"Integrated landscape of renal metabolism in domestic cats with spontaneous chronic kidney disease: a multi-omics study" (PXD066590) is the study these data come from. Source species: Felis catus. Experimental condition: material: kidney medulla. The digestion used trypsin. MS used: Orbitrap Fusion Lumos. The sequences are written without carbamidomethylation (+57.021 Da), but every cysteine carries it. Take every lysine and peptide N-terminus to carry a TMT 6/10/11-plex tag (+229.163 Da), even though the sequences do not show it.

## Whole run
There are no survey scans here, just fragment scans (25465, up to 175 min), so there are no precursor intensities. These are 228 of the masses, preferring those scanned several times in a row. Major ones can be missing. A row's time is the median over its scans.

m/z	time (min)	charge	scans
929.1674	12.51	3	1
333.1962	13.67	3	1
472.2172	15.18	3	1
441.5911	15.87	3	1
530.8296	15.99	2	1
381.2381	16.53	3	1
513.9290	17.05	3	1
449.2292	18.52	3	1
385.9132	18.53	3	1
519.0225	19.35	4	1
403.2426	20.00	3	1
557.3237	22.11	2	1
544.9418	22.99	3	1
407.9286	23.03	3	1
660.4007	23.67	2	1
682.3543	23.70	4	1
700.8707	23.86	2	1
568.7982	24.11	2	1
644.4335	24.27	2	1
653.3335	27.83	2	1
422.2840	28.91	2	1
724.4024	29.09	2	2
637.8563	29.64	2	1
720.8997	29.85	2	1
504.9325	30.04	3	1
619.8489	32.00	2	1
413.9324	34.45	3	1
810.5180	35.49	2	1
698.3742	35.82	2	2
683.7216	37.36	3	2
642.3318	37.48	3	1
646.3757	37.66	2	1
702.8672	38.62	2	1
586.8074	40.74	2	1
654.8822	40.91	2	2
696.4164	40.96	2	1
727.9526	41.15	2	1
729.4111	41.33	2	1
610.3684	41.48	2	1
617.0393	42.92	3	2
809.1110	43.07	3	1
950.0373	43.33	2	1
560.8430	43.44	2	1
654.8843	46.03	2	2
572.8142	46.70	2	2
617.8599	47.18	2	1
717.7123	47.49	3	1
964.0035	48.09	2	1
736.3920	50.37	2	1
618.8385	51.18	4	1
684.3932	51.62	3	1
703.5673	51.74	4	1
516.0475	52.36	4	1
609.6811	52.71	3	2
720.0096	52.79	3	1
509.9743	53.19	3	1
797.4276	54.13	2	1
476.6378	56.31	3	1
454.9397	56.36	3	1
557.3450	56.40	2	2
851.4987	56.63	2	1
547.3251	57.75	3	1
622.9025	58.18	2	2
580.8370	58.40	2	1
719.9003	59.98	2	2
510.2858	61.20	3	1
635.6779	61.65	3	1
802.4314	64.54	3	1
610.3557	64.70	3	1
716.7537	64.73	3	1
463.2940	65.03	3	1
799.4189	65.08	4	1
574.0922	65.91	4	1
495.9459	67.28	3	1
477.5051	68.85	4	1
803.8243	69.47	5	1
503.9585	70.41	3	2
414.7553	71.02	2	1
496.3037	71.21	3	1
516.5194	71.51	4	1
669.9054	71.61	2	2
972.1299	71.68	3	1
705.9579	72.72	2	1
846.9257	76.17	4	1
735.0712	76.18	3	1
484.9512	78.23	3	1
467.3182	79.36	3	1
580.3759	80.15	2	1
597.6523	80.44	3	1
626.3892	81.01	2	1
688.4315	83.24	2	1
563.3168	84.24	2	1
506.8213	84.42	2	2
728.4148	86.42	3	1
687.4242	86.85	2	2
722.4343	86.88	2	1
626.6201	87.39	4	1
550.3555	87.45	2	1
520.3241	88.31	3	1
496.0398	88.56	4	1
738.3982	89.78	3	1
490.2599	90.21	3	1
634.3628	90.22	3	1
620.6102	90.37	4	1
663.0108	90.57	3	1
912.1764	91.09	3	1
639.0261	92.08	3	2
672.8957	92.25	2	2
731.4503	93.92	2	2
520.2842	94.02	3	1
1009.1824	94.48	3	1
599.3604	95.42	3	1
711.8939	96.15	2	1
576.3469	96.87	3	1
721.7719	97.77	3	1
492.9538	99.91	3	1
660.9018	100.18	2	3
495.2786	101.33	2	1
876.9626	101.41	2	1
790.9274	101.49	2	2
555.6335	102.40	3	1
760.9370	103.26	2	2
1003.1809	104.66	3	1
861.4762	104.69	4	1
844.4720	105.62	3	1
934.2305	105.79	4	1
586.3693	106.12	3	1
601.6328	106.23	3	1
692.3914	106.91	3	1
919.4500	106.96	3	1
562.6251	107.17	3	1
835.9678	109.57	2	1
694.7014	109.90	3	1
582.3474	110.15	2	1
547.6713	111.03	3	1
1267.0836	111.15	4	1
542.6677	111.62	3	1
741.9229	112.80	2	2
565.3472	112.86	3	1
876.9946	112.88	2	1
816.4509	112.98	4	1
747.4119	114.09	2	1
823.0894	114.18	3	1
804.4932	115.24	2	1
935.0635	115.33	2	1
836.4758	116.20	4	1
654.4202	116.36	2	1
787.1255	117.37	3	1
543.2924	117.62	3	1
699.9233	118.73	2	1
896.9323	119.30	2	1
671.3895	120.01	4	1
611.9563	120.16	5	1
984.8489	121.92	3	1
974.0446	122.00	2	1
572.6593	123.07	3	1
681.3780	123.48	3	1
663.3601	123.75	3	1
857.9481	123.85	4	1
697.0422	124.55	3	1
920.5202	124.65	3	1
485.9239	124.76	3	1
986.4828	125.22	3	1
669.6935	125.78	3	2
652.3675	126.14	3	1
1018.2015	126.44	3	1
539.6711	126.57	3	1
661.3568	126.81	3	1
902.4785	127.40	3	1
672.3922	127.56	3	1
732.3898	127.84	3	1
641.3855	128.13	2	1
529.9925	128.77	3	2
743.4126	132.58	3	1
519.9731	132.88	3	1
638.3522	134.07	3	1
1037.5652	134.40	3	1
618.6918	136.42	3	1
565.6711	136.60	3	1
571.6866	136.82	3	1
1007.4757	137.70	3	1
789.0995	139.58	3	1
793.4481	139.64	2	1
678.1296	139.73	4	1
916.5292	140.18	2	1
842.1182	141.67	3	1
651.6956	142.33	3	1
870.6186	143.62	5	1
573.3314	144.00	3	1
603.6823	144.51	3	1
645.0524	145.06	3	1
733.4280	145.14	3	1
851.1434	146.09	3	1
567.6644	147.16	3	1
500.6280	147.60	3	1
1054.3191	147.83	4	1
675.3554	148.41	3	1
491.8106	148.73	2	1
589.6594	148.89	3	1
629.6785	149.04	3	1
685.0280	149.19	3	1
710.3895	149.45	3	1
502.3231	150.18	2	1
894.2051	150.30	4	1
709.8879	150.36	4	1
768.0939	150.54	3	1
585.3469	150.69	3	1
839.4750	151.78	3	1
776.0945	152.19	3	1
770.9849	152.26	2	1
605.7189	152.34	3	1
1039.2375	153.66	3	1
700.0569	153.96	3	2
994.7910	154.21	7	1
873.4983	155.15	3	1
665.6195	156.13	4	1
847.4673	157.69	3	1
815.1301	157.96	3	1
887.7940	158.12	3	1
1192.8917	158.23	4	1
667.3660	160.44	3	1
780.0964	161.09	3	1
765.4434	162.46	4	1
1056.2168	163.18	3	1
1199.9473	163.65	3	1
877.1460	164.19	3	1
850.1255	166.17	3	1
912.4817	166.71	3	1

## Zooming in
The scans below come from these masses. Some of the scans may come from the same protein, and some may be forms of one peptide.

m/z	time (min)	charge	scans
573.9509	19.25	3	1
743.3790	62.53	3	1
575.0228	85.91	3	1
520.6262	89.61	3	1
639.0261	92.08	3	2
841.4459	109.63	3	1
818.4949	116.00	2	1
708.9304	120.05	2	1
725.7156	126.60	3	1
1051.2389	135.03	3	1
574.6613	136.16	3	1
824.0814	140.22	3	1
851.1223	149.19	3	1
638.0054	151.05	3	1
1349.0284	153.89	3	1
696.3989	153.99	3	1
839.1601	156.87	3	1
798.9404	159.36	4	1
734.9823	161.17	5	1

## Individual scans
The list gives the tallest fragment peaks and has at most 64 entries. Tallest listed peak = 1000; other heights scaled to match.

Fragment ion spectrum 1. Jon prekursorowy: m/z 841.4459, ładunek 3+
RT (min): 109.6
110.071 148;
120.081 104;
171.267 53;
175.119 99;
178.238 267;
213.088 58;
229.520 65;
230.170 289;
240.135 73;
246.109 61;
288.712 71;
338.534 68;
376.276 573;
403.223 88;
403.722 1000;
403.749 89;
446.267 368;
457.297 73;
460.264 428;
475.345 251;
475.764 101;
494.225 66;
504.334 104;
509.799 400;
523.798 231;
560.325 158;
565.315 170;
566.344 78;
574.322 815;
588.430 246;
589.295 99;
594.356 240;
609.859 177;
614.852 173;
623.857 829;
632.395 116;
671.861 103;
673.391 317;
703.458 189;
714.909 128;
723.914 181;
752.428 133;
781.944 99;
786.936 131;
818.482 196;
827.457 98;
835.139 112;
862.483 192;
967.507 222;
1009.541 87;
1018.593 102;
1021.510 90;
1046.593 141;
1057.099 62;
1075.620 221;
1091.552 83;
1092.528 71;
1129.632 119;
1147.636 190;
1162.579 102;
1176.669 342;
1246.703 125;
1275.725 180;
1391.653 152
Ion assignments:
y1 175.119
y5 589.295
y10 1091.552
y11 1162.579
y13 1391.653
b3 457.297
b4 594.356
b6^2+ 403.722
b7^2+ 460.264
b8 1018.593
b8^2+ 509.799
b9^2+ 566.344
b10 1246.703
b10^2+ 623.857
b17^2+ 967.507
b5-18 673.391
b10-18^2+ 614.852
b11-18^2+ 671.861
imm(H) 110.071
imm(F) 120.081
intact tag 230.170
Shortlist:
- VAGHPDIVIN(+0.98)NAAGNFISPTER | 0.98
Source protein: 2,4-dienoyl-CoA reductase 1 (NADK, A0ABI7YMC4)

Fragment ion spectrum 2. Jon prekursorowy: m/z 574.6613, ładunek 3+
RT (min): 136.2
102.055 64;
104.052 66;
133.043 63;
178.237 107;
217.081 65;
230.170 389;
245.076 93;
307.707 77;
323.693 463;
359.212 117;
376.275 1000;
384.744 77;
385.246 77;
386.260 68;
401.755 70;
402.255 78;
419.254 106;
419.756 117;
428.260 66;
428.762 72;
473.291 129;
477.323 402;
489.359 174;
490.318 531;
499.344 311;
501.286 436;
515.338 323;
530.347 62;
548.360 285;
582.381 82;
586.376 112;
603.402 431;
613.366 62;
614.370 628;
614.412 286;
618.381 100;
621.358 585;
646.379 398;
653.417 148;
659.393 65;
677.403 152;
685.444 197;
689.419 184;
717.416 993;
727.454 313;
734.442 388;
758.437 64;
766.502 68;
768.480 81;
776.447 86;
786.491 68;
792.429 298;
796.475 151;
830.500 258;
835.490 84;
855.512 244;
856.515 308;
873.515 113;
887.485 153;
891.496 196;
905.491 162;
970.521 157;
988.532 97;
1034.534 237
Ion assignments:
y1 376.275
y2 490.318
y3 621.358
y4 734.442
y5 835.490
b3 501.286
b4 614.370
b5 727.454
b6 887.485
b7 988.532
y4-17 717.416
y4-17^2+ 359.212
b7-18 970.521
a3 473.291
a4 586.376
imm(M) 104.052
imm(C(cam)) 133.043
intact tag 230.170
Shortlist:
- DGVILCTLMNK | 0.99
Source protein: Calponin (CNN2, A0ABI8A900)
Probable second peptide in the scan: VGLM(+15.99)AIVDEATK [z=3] - b2 386.260, y2 477.323, b3 499.344, y3 548.360, b4 646.379, y4 677.403, y5 792.429, b6 830.500, y6 891.496

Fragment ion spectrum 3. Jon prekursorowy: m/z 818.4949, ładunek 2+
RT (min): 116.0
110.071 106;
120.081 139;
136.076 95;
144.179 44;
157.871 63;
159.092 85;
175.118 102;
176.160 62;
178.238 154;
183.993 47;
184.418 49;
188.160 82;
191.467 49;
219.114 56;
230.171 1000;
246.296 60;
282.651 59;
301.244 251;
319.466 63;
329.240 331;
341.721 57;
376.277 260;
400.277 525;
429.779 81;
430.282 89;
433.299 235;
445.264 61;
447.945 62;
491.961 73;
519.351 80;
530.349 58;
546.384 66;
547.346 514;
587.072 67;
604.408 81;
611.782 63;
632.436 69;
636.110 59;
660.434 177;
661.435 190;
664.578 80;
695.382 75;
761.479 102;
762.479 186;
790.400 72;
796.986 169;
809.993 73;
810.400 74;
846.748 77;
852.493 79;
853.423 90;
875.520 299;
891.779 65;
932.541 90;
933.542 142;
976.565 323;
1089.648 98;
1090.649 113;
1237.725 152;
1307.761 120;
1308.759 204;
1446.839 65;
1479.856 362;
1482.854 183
Ion assignments:
y1 376.277
y2 433.299
y3 546.384
y9 976.565
y10 1089.648
y12 1307.761
b1 329.240
b2 400.277
b3 547.346
b4 660.434
b5 761.479
b7 875.520
b8 932.541
a1 301.244
a3 519.351
a4 632.436
precursor-17^2+ 809.993
internal AF 219.114
imm(F) 120.081
intact tag 230.171
y10 13C 1090.649
Shortlist:
- VAFITGGGTGLGK | 0.99
Source protein: 2,4-dienoyl-CoA reductase 1 (NADK, A0ABI7YMC4)

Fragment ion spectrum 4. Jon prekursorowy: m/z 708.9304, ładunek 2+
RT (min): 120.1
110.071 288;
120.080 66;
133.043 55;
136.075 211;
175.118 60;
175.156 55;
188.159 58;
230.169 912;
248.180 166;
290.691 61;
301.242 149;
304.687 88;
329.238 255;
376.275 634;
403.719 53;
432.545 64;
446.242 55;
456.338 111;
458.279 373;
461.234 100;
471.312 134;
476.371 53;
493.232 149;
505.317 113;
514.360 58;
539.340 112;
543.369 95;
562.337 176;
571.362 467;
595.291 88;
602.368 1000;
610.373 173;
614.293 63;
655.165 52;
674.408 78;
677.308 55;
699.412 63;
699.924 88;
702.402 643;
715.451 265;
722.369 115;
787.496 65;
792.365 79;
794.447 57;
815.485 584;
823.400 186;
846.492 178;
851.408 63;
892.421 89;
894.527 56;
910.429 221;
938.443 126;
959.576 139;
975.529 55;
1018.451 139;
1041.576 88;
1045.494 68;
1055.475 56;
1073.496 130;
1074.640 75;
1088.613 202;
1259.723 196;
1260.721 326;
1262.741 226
Ion assignments:
y1 376.275
y2 505.317
y3 602.368
y4 715.451
y5 846.492
y6 959.576
y7 1088.613
b1 329.238
b2 458.279
b3 571.362
b4 702.402
b5 815.485
b7 1041.576
b6-18 894.527
a1 301.242
a3 543.369
a4 674.408
a5 787.496
precursor-18^2+ 699.924
intact tag 230.169
Shortlist:
- VELMLPEK | 0.99
Source protein: Mitochondrial pyruvate carrier (MPC2, A0ABI7WJH7)

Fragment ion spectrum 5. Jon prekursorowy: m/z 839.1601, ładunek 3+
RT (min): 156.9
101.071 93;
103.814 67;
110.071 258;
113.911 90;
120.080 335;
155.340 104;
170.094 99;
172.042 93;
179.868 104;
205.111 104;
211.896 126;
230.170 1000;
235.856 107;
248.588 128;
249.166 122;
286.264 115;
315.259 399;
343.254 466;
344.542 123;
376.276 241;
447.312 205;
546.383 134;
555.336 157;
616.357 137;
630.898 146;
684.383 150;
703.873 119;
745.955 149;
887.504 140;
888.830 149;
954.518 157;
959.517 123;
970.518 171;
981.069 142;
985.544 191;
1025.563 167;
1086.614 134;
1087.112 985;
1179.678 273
Ion assignments:
y1 376.276
y2 447.312
y3 546.383
y7^2+ 630.898
y9^2+ 745.955
y13^2+ 981.069
y15^2+ 1087.112
b1 343.254
b3 555.336
b4 684.383
b7 1025.563
b13^2+ 985.544
a1 315.259
intact tag 230.170
Shortlist:
- IPDEIIDMVKEEVVAK | 0.99
Source protein: U6 snRNA-associated Sm-like protein LSm4 (LSM4, A0ABI7YM44)

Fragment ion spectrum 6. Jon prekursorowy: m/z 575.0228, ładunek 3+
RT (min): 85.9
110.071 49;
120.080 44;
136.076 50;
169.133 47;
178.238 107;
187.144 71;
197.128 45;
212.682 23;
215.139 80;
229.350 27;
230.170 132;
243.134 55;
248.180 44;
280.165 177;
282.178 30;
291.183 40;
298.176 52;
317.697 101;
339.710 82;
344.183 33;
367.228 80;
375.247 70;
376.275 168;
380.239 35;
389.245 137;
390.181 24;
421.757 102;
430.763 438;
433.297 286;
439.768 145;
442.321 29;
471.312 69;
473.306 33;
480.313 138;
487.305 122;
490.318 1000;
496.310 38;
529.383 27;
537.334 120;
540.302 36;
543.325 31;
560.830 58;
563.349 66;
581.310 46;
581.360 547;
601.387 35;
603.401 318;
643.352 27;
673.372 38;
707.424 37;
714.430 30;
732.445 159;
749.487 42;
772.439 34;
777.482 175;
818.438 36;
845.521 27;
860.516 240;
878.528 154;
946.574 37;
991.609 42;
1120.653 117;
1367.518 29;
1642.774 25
Ion assignments:
y1 376.275
y2 433.297
y3 490.318
y4 603.401
y5 732.445
y6 845.521
y7 946.574
b1 367.228
b2 480.313
b3 581.360
b3^2+ 291.183
b4^2+ 339.710
b5 777.482
b5^2+ 389.245
b6 878.528
b6^2+ 439.768
b7 991.609
b7^2+ 496.310
b8 1120.653
b8^2+ 560.830
y5-18 714.430
b3-18 563.349
b3-18^2+ 282.178
b5-18^2+ 380.239
b6-18 860.516
b6-18^2+ 430.763
b7-18^2+ 487.305
a5 749.487
internal PV-28 169.133
internal LT-28 187.144
internal PV 197.128
internal LT 215.139
internal LE 243.134
internal TPV-18 280.165
internal TPV 298.176
internal TLE 344.183
internal PVTLE 540.302
imm(H) 110.071
intact tag 230.170
Shortlist:
- HLTPVTLELGGK | 0.99
Source protein: Aldehyde dehydrogenase (ALDH3A2, A0ABI7XY13)

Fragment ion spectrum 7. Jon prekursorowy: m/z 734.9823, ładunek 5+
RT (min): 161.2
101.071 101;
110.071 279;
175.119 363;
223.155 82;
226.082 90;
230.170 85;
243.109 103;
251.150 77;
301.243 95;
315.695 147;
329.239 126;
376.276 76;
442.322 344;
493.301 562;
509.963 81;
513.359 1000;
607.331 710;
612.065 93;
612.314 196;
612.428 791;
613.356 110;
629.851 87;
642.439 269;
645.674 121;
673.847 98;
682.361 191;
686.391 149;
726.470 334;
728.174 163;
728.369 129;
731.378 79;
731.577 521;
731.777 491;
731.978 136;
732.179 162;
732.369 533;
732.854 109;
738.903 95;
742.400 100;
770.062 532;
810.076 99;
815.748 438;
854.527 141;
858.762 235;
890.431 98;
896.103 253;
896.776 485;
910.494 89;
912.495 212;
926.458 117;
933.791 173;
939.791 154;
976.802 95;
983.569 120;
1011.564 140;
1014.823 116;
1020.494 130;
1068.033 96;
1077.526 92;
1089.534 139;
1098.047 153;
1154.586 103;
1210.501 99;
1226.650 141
Ion assignments:
y1 175.119
y4^2+ 315.695
y7^2+ 493.301
y10^2+ 629.851
y11^2+ 686.391
y12^3+ 509.963
y14^2+ 910.494
y14^3+ 607.331
y15^3+ 645.674
y17^2+ 1098.047
y17^3+ 732.369
y18^2+ 1154.586
y18^3+ 770.062
y19^3+ 815.748
y20^3+ 858.762
y21^3+ 896.776
y22^3+ 939.791
y24^3+ 1020.494
b1 329.239
b2 442.322
b3 513.359
b4 612.428
b5 726.470
b6 854.527
b7 983.569
b9 1226.650
b10^2+ 682.361
b11^2+ 738.903
b14^2+ 926.458
b21^3+ 896.103
b22^3+ 933.791
y4-17 613.356
y5-17 742.400
y17-17^2+ 1089.534
b10-17^2+ 673.847
a1 301.243
precursor-18^5+ 731.378
precursor-17^5+ 731.577
internal HL-28 223.155
internal NQ 243.109
internal HL 251.150
imm(Q) 101.071
imm(H) 110.071
intact tag 230.170
precursor-17^5+ 13C 731.777
precursor-17^5+ 13C2 731.978
precursor-17^5+ 13C3 732.179
Shortlist:
- VLAVNQENEHLMEDYERLASDLLEWIRR | 0.99
Source protein: Actinin alpha 4 (ACTN4, A0ABI8AA22)

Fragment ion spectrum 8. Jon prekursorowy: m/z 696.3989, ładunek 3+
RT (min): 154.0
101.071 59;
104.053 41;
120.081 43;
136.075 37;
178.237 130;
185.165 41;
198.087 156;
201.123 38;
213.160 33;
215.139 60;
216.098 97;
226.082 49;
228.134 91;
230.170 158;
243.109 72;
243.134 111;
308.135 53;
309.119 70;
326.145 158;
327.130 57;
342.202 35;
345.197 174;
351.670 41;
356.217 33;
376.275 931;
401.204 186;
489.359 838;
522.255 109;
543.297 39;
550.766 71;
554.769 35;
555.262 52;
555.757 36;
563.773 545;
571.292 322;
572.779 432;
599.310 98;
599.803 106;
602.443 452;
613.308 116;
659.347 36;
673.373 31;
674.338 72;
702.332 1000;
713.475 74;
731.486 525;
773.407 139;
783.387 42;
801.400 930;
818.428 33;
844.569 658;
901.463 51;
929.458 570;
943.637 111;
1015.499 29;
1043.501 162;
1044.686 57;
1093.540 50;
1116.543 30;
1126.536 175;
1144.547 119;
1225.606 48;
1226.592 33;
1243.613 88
Ion assignments:
y1 376.275
y2 489.359
y3 602.443
y4 731.486
y5 844.569
y6 943.637
y7 1044.686
b1 345.197
b3 571.292
b4 702.332
b5 801.400
b6 929.458
b7 1043.501
b8 1144.547
b9 1243.613
y4-18 713.475
b5-18 783.387
b8-18 1126.536
b9-18 1225.606
b9-17 1226.592
a3 543.297
a4 674.338
a5 773.407
a6 901.463
internal VL-28 185.165
internal NT-18 198.087
internal TV 201.123
internal VL 213.160
internal LE-28 215.139
internal NT 216.098
internal VQ 228.134
internal QN 243.109
internal LE 243.134
internal VLE 342.202
internal LEL 356.217
imm(Q) 101.071
imm(M) 104.053
intact tag 230.170
Shortlist:
- DPEMVQNTVLELIK | 0.99
Source protein: 2,4-dienoyl-CoA reductase 1 (NADK, A0ABI7YMC4)

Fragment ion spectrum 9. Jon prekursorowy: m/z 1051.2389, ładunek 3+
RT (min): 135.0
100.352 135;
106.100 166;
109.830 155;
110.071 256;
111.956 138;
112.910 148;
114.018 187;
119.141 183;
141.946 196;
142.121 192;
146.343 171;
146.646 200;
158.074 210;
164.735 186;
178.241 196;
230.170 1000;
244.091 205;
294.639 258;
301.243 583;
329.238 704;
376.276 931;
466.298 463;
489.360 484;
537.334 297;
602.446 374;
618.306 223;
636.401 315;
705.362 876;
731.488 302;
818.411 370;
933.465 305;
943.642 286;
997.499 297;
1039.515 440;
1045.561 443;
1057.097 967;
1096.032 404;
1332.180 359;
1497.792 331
Relative to scan 8, this peptide measures about 1064.52 Da heavier. The peaks in common include scan 8's y1, y2, y3, y4 and y6.
Ion assignments:
y1 376.276
y2 489.360
y3 602.446
y4 731.488
y6 943.642
y16^2+ 1057.097
b1 329.238
b2 466.298
b3 537.334
b4 636.401
b7 1039.515
b10^2+ 705.362
b12^2+ 818.411
b14^2+ 933.465
b15^2+ 997.499
b21^2+ 1332.180
b17-18^2+ 1096.032
a1 301.243
precursor-17^3+ 1045.561
imm(H) 110.071
intact tag 230.170
Shortlist:
- VHAVQCDVRDPEMVQNTVLELIK | 0.99
Source protein: 2,4-dienoyl-CoA reductase 1 (NADK, A0ABI7YMC4)

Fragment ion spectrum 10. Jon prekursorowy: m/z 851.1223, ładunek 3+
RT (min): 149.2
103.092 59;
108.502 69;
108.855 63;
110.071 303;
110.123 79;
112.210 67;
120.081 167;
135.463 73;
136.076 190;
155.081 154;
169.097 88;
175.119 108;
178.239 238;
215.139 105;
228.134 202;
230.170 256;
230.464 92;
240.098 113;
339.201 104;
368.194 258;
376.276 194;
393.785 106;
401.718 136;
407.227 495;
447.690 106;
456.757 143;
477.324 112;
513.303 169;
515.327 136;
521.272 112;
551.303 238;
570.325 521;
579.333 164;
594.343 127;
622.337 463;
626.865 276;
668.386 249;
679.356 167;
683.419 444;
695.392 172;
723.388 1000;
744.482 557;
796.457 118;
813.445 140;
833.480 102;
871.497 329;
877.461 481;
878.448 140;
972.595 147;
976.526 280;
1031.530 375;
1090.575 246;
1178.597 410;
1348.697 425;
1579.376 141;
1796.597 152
Ion assignments:
y1 175.119
y5 515.327
y7 683.419
y9 871.497
y10 1031.530
y11 1178.597
y13 1348.697
b3 551.303
b4 622.337
b5 723.388
b7 877.461
b8 976.526
b9 1090.575
a4 594.343
a5 695.392
internal PG 155.081
internal PA 169.097
internal NI 228.134
internal PAVA 339.201
internal PGVN 368.194
imm(F) 120.081
intact tag 230.170
Shortlist:
- SSFATPGVNIGLFCSTPAVALGR | 0.99
Source protein: Enoyl-CoA hydratase domain-containing protein 3, mitochondrial (ECHDC3, A0ABI7XWY7)

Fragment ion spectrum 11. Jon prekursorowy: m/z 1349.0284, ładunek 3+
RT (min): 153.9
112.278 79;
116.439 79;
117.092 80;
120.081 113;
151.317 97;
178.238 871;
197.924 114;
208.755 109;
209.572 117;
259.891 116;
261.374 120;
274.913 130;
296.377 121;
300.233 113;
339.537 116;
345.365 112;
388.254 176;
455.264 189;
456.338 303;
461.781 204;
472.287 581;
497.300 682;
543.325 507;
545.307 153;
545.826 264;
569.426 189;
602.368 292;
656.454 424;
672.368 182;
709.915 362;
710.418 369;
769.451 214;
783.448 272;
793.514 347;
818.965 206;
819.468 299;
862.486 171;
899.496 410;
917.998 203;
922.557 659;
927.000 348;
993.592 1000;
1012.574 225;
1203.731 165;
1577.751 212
Ion assignments:
y4 472.287
y5 543.325
y6 672.368
y8 899.496
y9 1012.574
y13 1577.751
b2 456.338
b3 569.426
b4 656.454
b5 793.514
b6 922.557
b6^2+ 461.781
b7 993.592
b7^2+ 497.300
b8^2+ 545.826
b9 1203.731
b9^2+ 602.368
b12^2+ 709.915
b13^2+ 783.448
b14^2+ 818.965
b15^2+ 862.486
b16^2+ 927.000
y4-17 455.264
b5-18^2+ 388.254
b16-18^2+ 917.998
imm(F) 120.081
b12^2+ 13C 710.418
b14^2+ 13C 819.468
Shortlist:
- LLISHEAPLTGGFASEISSTVQEECFLNLEAPISR | 0.99
Source protein: 3-methyl-2-oxobutanoate dehydrogenase (2-methylpropanoyl-transferring) (BCKDHB, A0ABI7XGS7)

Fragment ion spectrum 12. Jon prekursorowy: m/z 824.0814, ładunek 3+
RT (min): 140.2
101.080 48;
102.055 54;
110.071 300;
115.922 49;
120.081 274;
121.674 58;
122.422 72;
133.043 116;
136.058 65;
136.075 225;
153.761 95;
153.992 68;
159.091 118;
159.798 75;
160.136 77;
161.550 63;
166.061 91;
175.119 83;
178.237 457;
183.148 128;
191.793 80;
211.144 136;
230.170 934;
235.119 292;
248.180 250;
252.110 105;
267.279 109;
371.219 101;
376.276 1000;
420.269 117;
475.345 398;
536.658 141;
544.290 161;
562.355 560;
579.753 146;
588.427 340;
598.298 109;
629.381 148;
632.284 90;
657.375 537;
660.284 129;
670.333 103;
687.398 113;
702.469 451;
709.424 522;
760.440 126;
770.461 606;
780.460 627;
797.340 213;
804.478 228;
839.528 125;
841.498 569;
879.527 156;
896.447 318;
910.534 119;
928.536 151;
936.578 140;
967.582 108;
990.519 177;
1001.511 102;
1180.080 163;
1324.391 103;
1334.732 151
Ion assignments:
y1 376.276
y2 562.355
y3 709.424
y4 780.460
y5 879.527
b3 544.290
b4 657.375
b5 770.461
b6 841.498
b7 928.536
a4 629.381
imm(E) 102.055
imm(F) 120.081
imm(C(cam)) 133.043
imm(W) 159.091
intact tag 230.170
Shortlist:
- EQGLLASCSDDGEVAFWK | 0.99
Source protein: Probable cytosolic iron-sulfur protein assembly protein CIAO1 (CIAO1, A0ABI7YKM7)

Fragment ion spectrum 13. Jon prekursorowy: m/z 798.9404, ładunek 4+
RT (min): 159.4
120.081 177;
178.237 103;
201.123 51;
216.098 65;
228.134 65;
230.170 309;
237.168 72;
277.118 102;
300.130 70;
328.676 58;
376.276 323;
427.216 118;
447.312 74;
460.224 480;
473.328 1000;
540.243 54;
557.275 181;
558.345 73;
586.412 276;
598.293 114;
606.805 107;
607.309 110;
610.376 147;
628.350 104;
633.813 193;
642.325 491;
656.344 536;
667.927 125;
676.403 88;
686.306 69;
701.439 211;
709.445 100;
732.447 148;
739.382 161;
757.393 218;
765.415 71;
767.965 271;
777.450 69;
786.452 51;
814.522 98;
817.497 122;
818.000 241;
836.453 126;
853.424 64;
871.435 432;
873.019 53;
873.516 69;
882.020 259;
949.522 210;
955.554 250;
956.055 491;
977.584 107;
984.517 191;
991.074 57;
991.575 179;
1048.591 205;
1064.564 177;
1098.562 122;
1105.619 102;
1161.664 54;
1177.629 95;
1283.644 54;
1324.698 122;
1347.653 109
Ion assignments:
y1 376.276
y2 473.328
y2^2+ 237.168
y3 586.412
y4 701.439
y5 814.522
y6 977.584
y7^2+ 667.927
y8^2+ 732.447
y9^2+ 767.965
y10^2+ 817.497
y11^2+ 882.020
y12^2+ 955.554
y13^2+ 991.074
y16^2+ 1161.664
b2 460.224
b3 557.275
b4 656.344
b5 757.393
b6 871.435
b7 984.517
b8 1098.562
b10 1283.644
y11-18^2+ 873.019
b5-18 739.382
b6-18 853.424
a4 628.350
internal VT 201.123
internal TN 216.098
internal NL 228.134
internal FE 277.118
internal NNA 300.130
internal AEK 558.345
imm(F) 120.081
intact tag 230.170
y11-18^2+ 13C 873.516
y12^2+ 13C 956.055
Shortlist:
- DDPVTNLNNAFEVAEKYLDIPK | 0.99
Source protein: Actinin alpha 4 (ACTN4, A0ABI8AA22)
Probable second peptide in the scan: FWITNGPDADILLVYAK [z=3] - y2 447.312, y3 610.376, b3 676.403, y4 709.445, b4 777.450

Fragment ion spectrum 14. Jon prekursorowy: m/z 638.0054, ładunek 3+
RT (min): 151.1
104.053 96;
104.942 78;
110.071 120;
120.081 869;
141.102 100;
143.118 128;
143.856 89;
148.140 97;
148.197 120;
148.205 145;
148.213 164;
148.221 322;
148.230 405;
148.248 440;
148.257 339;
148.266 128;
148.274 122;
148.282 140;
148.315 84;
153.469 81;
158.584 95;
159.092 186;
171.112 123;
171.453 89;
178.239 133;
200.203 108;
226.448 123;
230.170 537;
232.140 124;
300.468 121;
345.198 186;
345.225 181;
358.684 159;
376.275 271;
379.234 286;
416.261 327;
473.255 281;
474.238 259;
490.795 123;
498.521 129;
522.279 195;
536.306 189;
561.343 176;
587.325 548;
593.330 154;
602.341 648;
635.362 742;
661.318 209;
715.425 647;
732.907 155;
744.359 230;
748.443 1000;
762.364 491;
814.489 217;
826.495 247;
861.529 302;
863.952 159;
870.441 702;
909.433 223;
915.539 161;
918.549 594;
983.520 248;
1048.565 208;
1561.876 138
Ion assignments:
y2 232.140
y3 345.225
y4 416.261
y5 602.341
y6 715.425
y7 814.489
y8 915.539
b2 473.255
b4 661.318
b5 762.364
b6 909.433
b5-18 744.359
imm(M) 104.053
imm(F) 120.081
imm(W) 159.092
intact tag 230.170
Shortlist:
- ENMGTFSTVLWAIGR with an M+1 precursor | 0.99
Source protein: thioredoxin-disulfide reductase (NADPH) (TXNRD2, A0ABI7ZHH9)

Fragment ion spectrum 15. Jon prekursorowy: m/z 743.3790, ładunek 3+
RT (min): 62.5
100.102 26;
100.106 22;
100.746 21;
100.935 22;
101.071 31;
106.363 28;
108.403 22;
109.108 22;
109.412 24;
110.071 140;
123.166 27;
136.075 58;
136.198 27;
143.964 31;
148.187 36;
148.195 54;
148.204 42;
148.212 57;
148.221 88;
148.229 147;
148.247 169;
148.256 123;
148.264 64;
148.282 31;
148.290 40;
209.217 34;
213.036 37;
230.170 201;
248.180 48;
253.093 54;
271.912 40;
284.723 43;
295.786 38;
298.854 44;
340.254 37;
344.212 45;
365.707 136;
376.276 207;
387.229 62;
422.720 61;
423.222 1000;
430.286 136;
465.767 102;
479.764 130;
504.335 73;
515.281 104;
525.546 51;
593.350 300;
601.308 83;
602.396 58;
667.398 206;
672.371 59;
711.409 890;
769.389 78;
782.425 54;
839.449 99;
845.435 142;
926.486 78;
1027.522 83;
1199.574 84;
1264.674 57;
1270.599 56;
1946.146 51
Ion assignments:
y1 376.276
y2 504.335
y3 667.398
y4 782.425
y5 839.449
y6 926.486
y7 1027.522
y9 1199.574
b2 430.286
b3 593.350
b4^2+ 365.707
b5 845.435
b5^2+ 423.222
b6^2+ 479.764
b7^2+ 515.281
b9^2+ 601.308
internal HD 253.093
imm(Q) 101.071
imm(H) 110.071
imm(Y) 136.075
intact tag 230.170
Shortlist:
- SLYHDIAGDTSGDYQK | 0.99
Source protein: Annexin (ANXA11, A0ABI7Z3U0)

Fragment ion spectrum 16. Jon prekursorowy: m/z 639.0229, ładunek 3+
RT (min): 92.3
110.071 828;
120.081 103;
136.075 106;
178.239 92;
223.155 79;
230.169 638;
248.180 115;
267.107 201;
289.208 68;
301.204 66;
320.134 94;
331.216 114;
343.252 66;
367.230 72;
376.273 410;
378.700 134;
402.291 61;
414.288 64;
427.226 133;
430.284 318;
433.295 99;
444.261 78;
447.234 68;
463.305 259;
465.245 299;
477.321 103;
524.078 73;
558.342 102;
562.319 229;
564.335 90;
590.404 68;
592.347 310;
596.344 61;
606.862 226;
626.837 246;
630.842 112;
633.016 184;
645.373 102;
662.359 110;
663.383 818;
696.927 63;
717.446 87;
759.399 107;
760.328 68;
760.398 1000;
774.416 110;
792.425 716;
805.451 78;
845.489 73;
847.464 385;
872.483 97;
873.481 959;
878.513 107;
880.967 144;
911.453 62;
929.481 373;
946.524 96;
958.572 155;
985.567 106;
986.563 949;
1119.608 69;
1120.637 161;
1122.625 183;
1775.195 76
Ion assignments:
y1 376.273
y2 463.305
y3 592.347
y4 663.383
y5 792.425
y6 929.481
y6^2+ 465.245
b2 430.284
b3 558.342
b4 645.373
b5 760.398
b6 873.481
b7 986.563
b8^2+ 562.319
b9^2+ 626.837
b10^2+ 662.359
y5-18 774.416
a1 289.208
a2 402.291
a6 845.489
a7 958.572
precursor-18^3+ 633.016
internal HE 267.107
imm(H) 110.071
intact tag 230.169
Shortlist:
- SLQSDLLHEAESK | 0.98
Source protein: Enoyl-CoA hydratase domain-containing protein 3, mitochondrial (ECHDC3, A0ABI7XWY7)

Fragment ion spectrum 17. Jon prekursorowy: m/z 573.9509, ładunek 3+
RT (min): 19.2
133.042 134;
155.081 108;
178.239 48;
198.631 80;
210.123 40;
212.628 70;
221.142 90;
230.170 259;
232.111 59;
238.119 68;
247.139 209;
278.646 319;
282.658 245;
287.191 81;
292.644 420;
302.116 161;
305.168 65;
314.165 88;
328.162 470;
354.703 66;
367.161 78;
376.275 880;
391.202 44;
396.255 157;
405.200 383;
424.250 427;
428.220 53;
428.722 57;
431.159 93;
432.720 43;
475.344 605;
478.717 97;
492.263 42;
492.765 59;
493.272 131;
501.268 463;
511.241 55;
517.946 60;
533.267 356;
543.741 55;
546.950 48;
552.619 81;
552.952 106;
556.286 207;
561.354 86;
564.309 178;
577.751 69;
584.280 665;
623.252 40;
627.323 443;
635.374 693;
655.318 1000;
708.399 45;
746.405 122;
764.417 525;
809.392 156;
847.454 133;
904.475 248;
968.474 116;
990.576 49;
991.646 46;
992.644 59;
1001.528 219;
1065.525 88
Ion assignments:
y1 376.275
y2 475.344
y3 635.374
y4 764.417
y6 968.474
y7 1065.525
y7^2+ 533.267
b1 287.191
b2 424.250
b2^2+ 212.628
b3 584.280
b3^2+ 292.644
b4 655.318
b4^2+ 328.162
b6 809.392
b6^2+ 405.200
b7^2+ 478.717
b9^2+ 623.252
y4-18 746.405
y5-64 847.454
y6-64 904.475
y7-64 1001.528
y7-64^2+ 501.268
a2 396.255
a3 556.286
a4 627.323
precursor-64^3+ 552.619
internal PG 155.081
internal PGM(+15.99) 302.116
internal PGM(+15.99)E 431.159
imm(C(cam)) 133.042
intact tag 230.170
precursor-64^3+ 13C 552.952
Shortlist:
- GHCAPGM(+15.99)ECVK | 0.99
Source protein: Insulin like growth factor binding protein 7 (IGFBP7, A0ABI7VZ35)

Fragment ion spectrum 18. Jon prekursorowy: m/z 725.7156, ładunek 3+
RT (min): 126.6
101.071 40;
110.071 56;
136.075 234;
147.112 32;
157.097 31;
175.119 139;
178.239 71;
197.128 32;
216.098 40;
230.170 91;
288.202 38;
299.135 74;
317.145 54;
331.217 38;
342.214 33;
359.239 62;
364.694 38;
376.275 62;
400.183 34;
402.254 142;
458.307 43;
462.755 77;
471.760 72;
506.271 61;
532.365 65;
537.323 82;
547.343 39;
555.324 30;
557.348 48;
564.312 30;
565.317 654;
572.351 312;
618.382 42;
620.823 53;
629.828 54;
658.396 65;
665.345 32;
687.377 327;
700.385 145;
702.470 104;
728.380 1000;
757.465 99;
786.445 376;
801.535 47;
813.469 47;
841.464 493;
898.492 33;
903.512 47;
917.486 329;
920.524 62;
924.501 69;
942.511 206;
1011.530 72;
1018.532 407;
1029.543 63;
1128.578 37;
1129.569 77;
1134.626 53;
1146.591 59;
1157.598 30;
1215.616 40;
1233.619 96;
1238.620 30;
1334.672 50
Ion assignments:
y1 175.119
y2 288.202
y3 359.239
y4 458.307
y5 572.351
y6 687.377
y7 786.445
y8 917.486
y9 1018.532
y10 1146.591
y11 1233.619
y12 1334.672
b1 331.217
b2 402.254
b3 565.317
b4 728.380
b5 841.464
b6 942.511
b7 1029.543
b8 1157.598
y3-17 342.214
y5-17 555.324
y10-18 1128.578
y10-17 1129.569
y11-18 1215.616
b6-18 924.501
b7-18 1011.530
a3 537.323
a4 700.385
a5 813.469
internal SQ 216.098
internal TSQ-18 299.135
internal TSQ 317.145
internal DNVA 400.183
imm(Q) 101.071
imm(Y) 136.075
intact tag 230.170
Shortlist:
- TAYYLTSQTMVDNVALR | 0.99
Source protein: Enoyl-CoA hydratase domain-containing protein 3, mitochondrial (ECHDC3, A0ABI7XWY7)

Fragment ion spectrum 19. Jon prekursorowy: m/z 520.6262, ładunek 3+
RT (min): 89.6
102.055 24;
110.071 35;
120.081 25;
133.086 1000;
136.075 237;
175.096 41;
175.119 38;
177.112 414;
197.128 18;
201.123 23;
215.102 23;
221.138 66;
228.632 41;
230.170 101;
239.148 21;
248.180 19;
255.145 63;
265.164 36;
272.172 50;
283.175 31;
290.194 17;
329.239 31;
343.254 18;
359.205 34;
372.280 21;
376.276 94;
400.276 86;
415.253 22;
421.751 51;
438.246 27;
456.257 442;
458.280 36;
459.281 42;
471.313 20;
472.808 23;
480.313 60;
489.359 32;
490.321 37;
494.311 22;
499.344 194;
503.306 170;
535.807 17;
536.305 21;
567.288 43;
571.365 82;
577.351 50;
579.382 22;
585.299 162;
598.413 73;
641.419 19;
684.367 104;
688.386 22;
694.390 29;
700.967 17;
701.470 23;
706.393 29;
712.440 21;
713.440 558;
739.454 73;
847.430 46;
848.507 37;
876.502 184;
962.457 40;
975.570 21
Ion assignments:
y1 175.119
y2 272.172
y3 359.205
y4 456.257
y4^2+ 228.632
y5 585.299
y6 684.367
y7 847.430
y8 962.457
b1 329.239
b2 400.276
b3 499.344
b4 598.413
b5 713.440
b6 876.502
b7 975.570
y2-17 255.145
y4-18 438.246
y5-18 567.288
a2 372.280
a6 848.507
internal VD 215.102
imm(E) 102.055
imm(Y) 136.075
intact tag 230.170
Shortlist:
- VAVVDYVEPSPR | 0.99
Source protein: thioredoxin-disulfide reductase (NADPH) (TXNRD2, A0ABI7ZHH9)

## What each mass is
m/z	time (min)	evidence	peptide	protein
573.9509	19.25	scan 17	GHCAPGM(+15.99)ECVK	IGFBP7
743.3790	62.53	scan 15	SLYHDIAGDTSGDYQK	ANXA11
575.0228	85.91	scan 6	HLTPVTLELGGK	ALDH3A2
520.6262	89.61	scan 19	VAVVDYVEPSPR	TXNRD2
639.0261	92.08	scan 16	SLQSDLLHEAESK	ECHDC3
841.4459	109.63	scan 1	VAGHPDIVIN(+0.98)NAAGNFISPTER	NADK
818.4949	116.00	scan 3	VAFITGGGTGLGK	NADK
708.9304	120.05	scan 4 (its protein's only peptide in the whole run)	VELMLPEK	MPC2 (rests on one peptide)
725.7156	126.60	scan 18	TAYYLTSQTMVDNVALR	ECHDC3
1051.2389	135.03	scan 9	VHAVQCDVRDPEMVQNTVLELIK	NADK
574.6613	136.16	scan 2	DGVILCTLMNK	CNN2
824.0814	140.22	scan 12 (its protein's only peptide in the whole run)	EQGLLASCSDDGEVAFWK	CIAO1 (rests on one peptide)
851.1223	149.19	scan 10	SSFATPGVNIGLFCSTPAVALGR	ECHDC3
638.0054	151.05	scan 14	ENMGTFSTVLWAIGR with an M+1 precursor	TXNRD2
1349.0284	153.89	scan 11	LLISHEAPLTGGFASEISSTVQEECFLNLEAPISR	BCKDHB
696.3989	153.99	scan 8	DPEMVQNTVLELIK	NADK
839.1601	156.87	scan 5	IPDEIIDMVKEEVVAK	LSM4
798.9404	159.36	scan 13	DDPVTNLNNAFEVAEKYLDIPK	ACTN4
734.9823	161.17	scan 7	VLAVNQENEHLMEDYERLASDLLEWIRR	ACTN4

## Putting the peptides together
- Scans 1, 3, 8 and 9: 4 peptides of 2,4-dienoyl-CoA reductase 1 (NADK, A0ABI7YMC4). These scans cover residues 258-270 and 308-352 of its 532 residues.
- Scans 7 and 13: 2 peptides of Actinin alpha 4 (ACTN4, A0ABI8AA22). These scans cover residues 331-352 and 397-424 of its 1078 residues.
- Scans 10, 16 and 18: 3 peptides of Enoyl-CoA hydratase domain-containing protein 3, mitochondrial (ECHDC3, A0ABI7XWY7). These scans cover residues 68-80, 161-183 and 256-272 of its 342 residues.
- Scans 14 and 19: 2 peptides of thioredoxin-disulfide reductase (NADPH) (TXNRD2, A0ABI7ZHH9). These scans cover residues 41-52 and 280-294 of its 498 residues.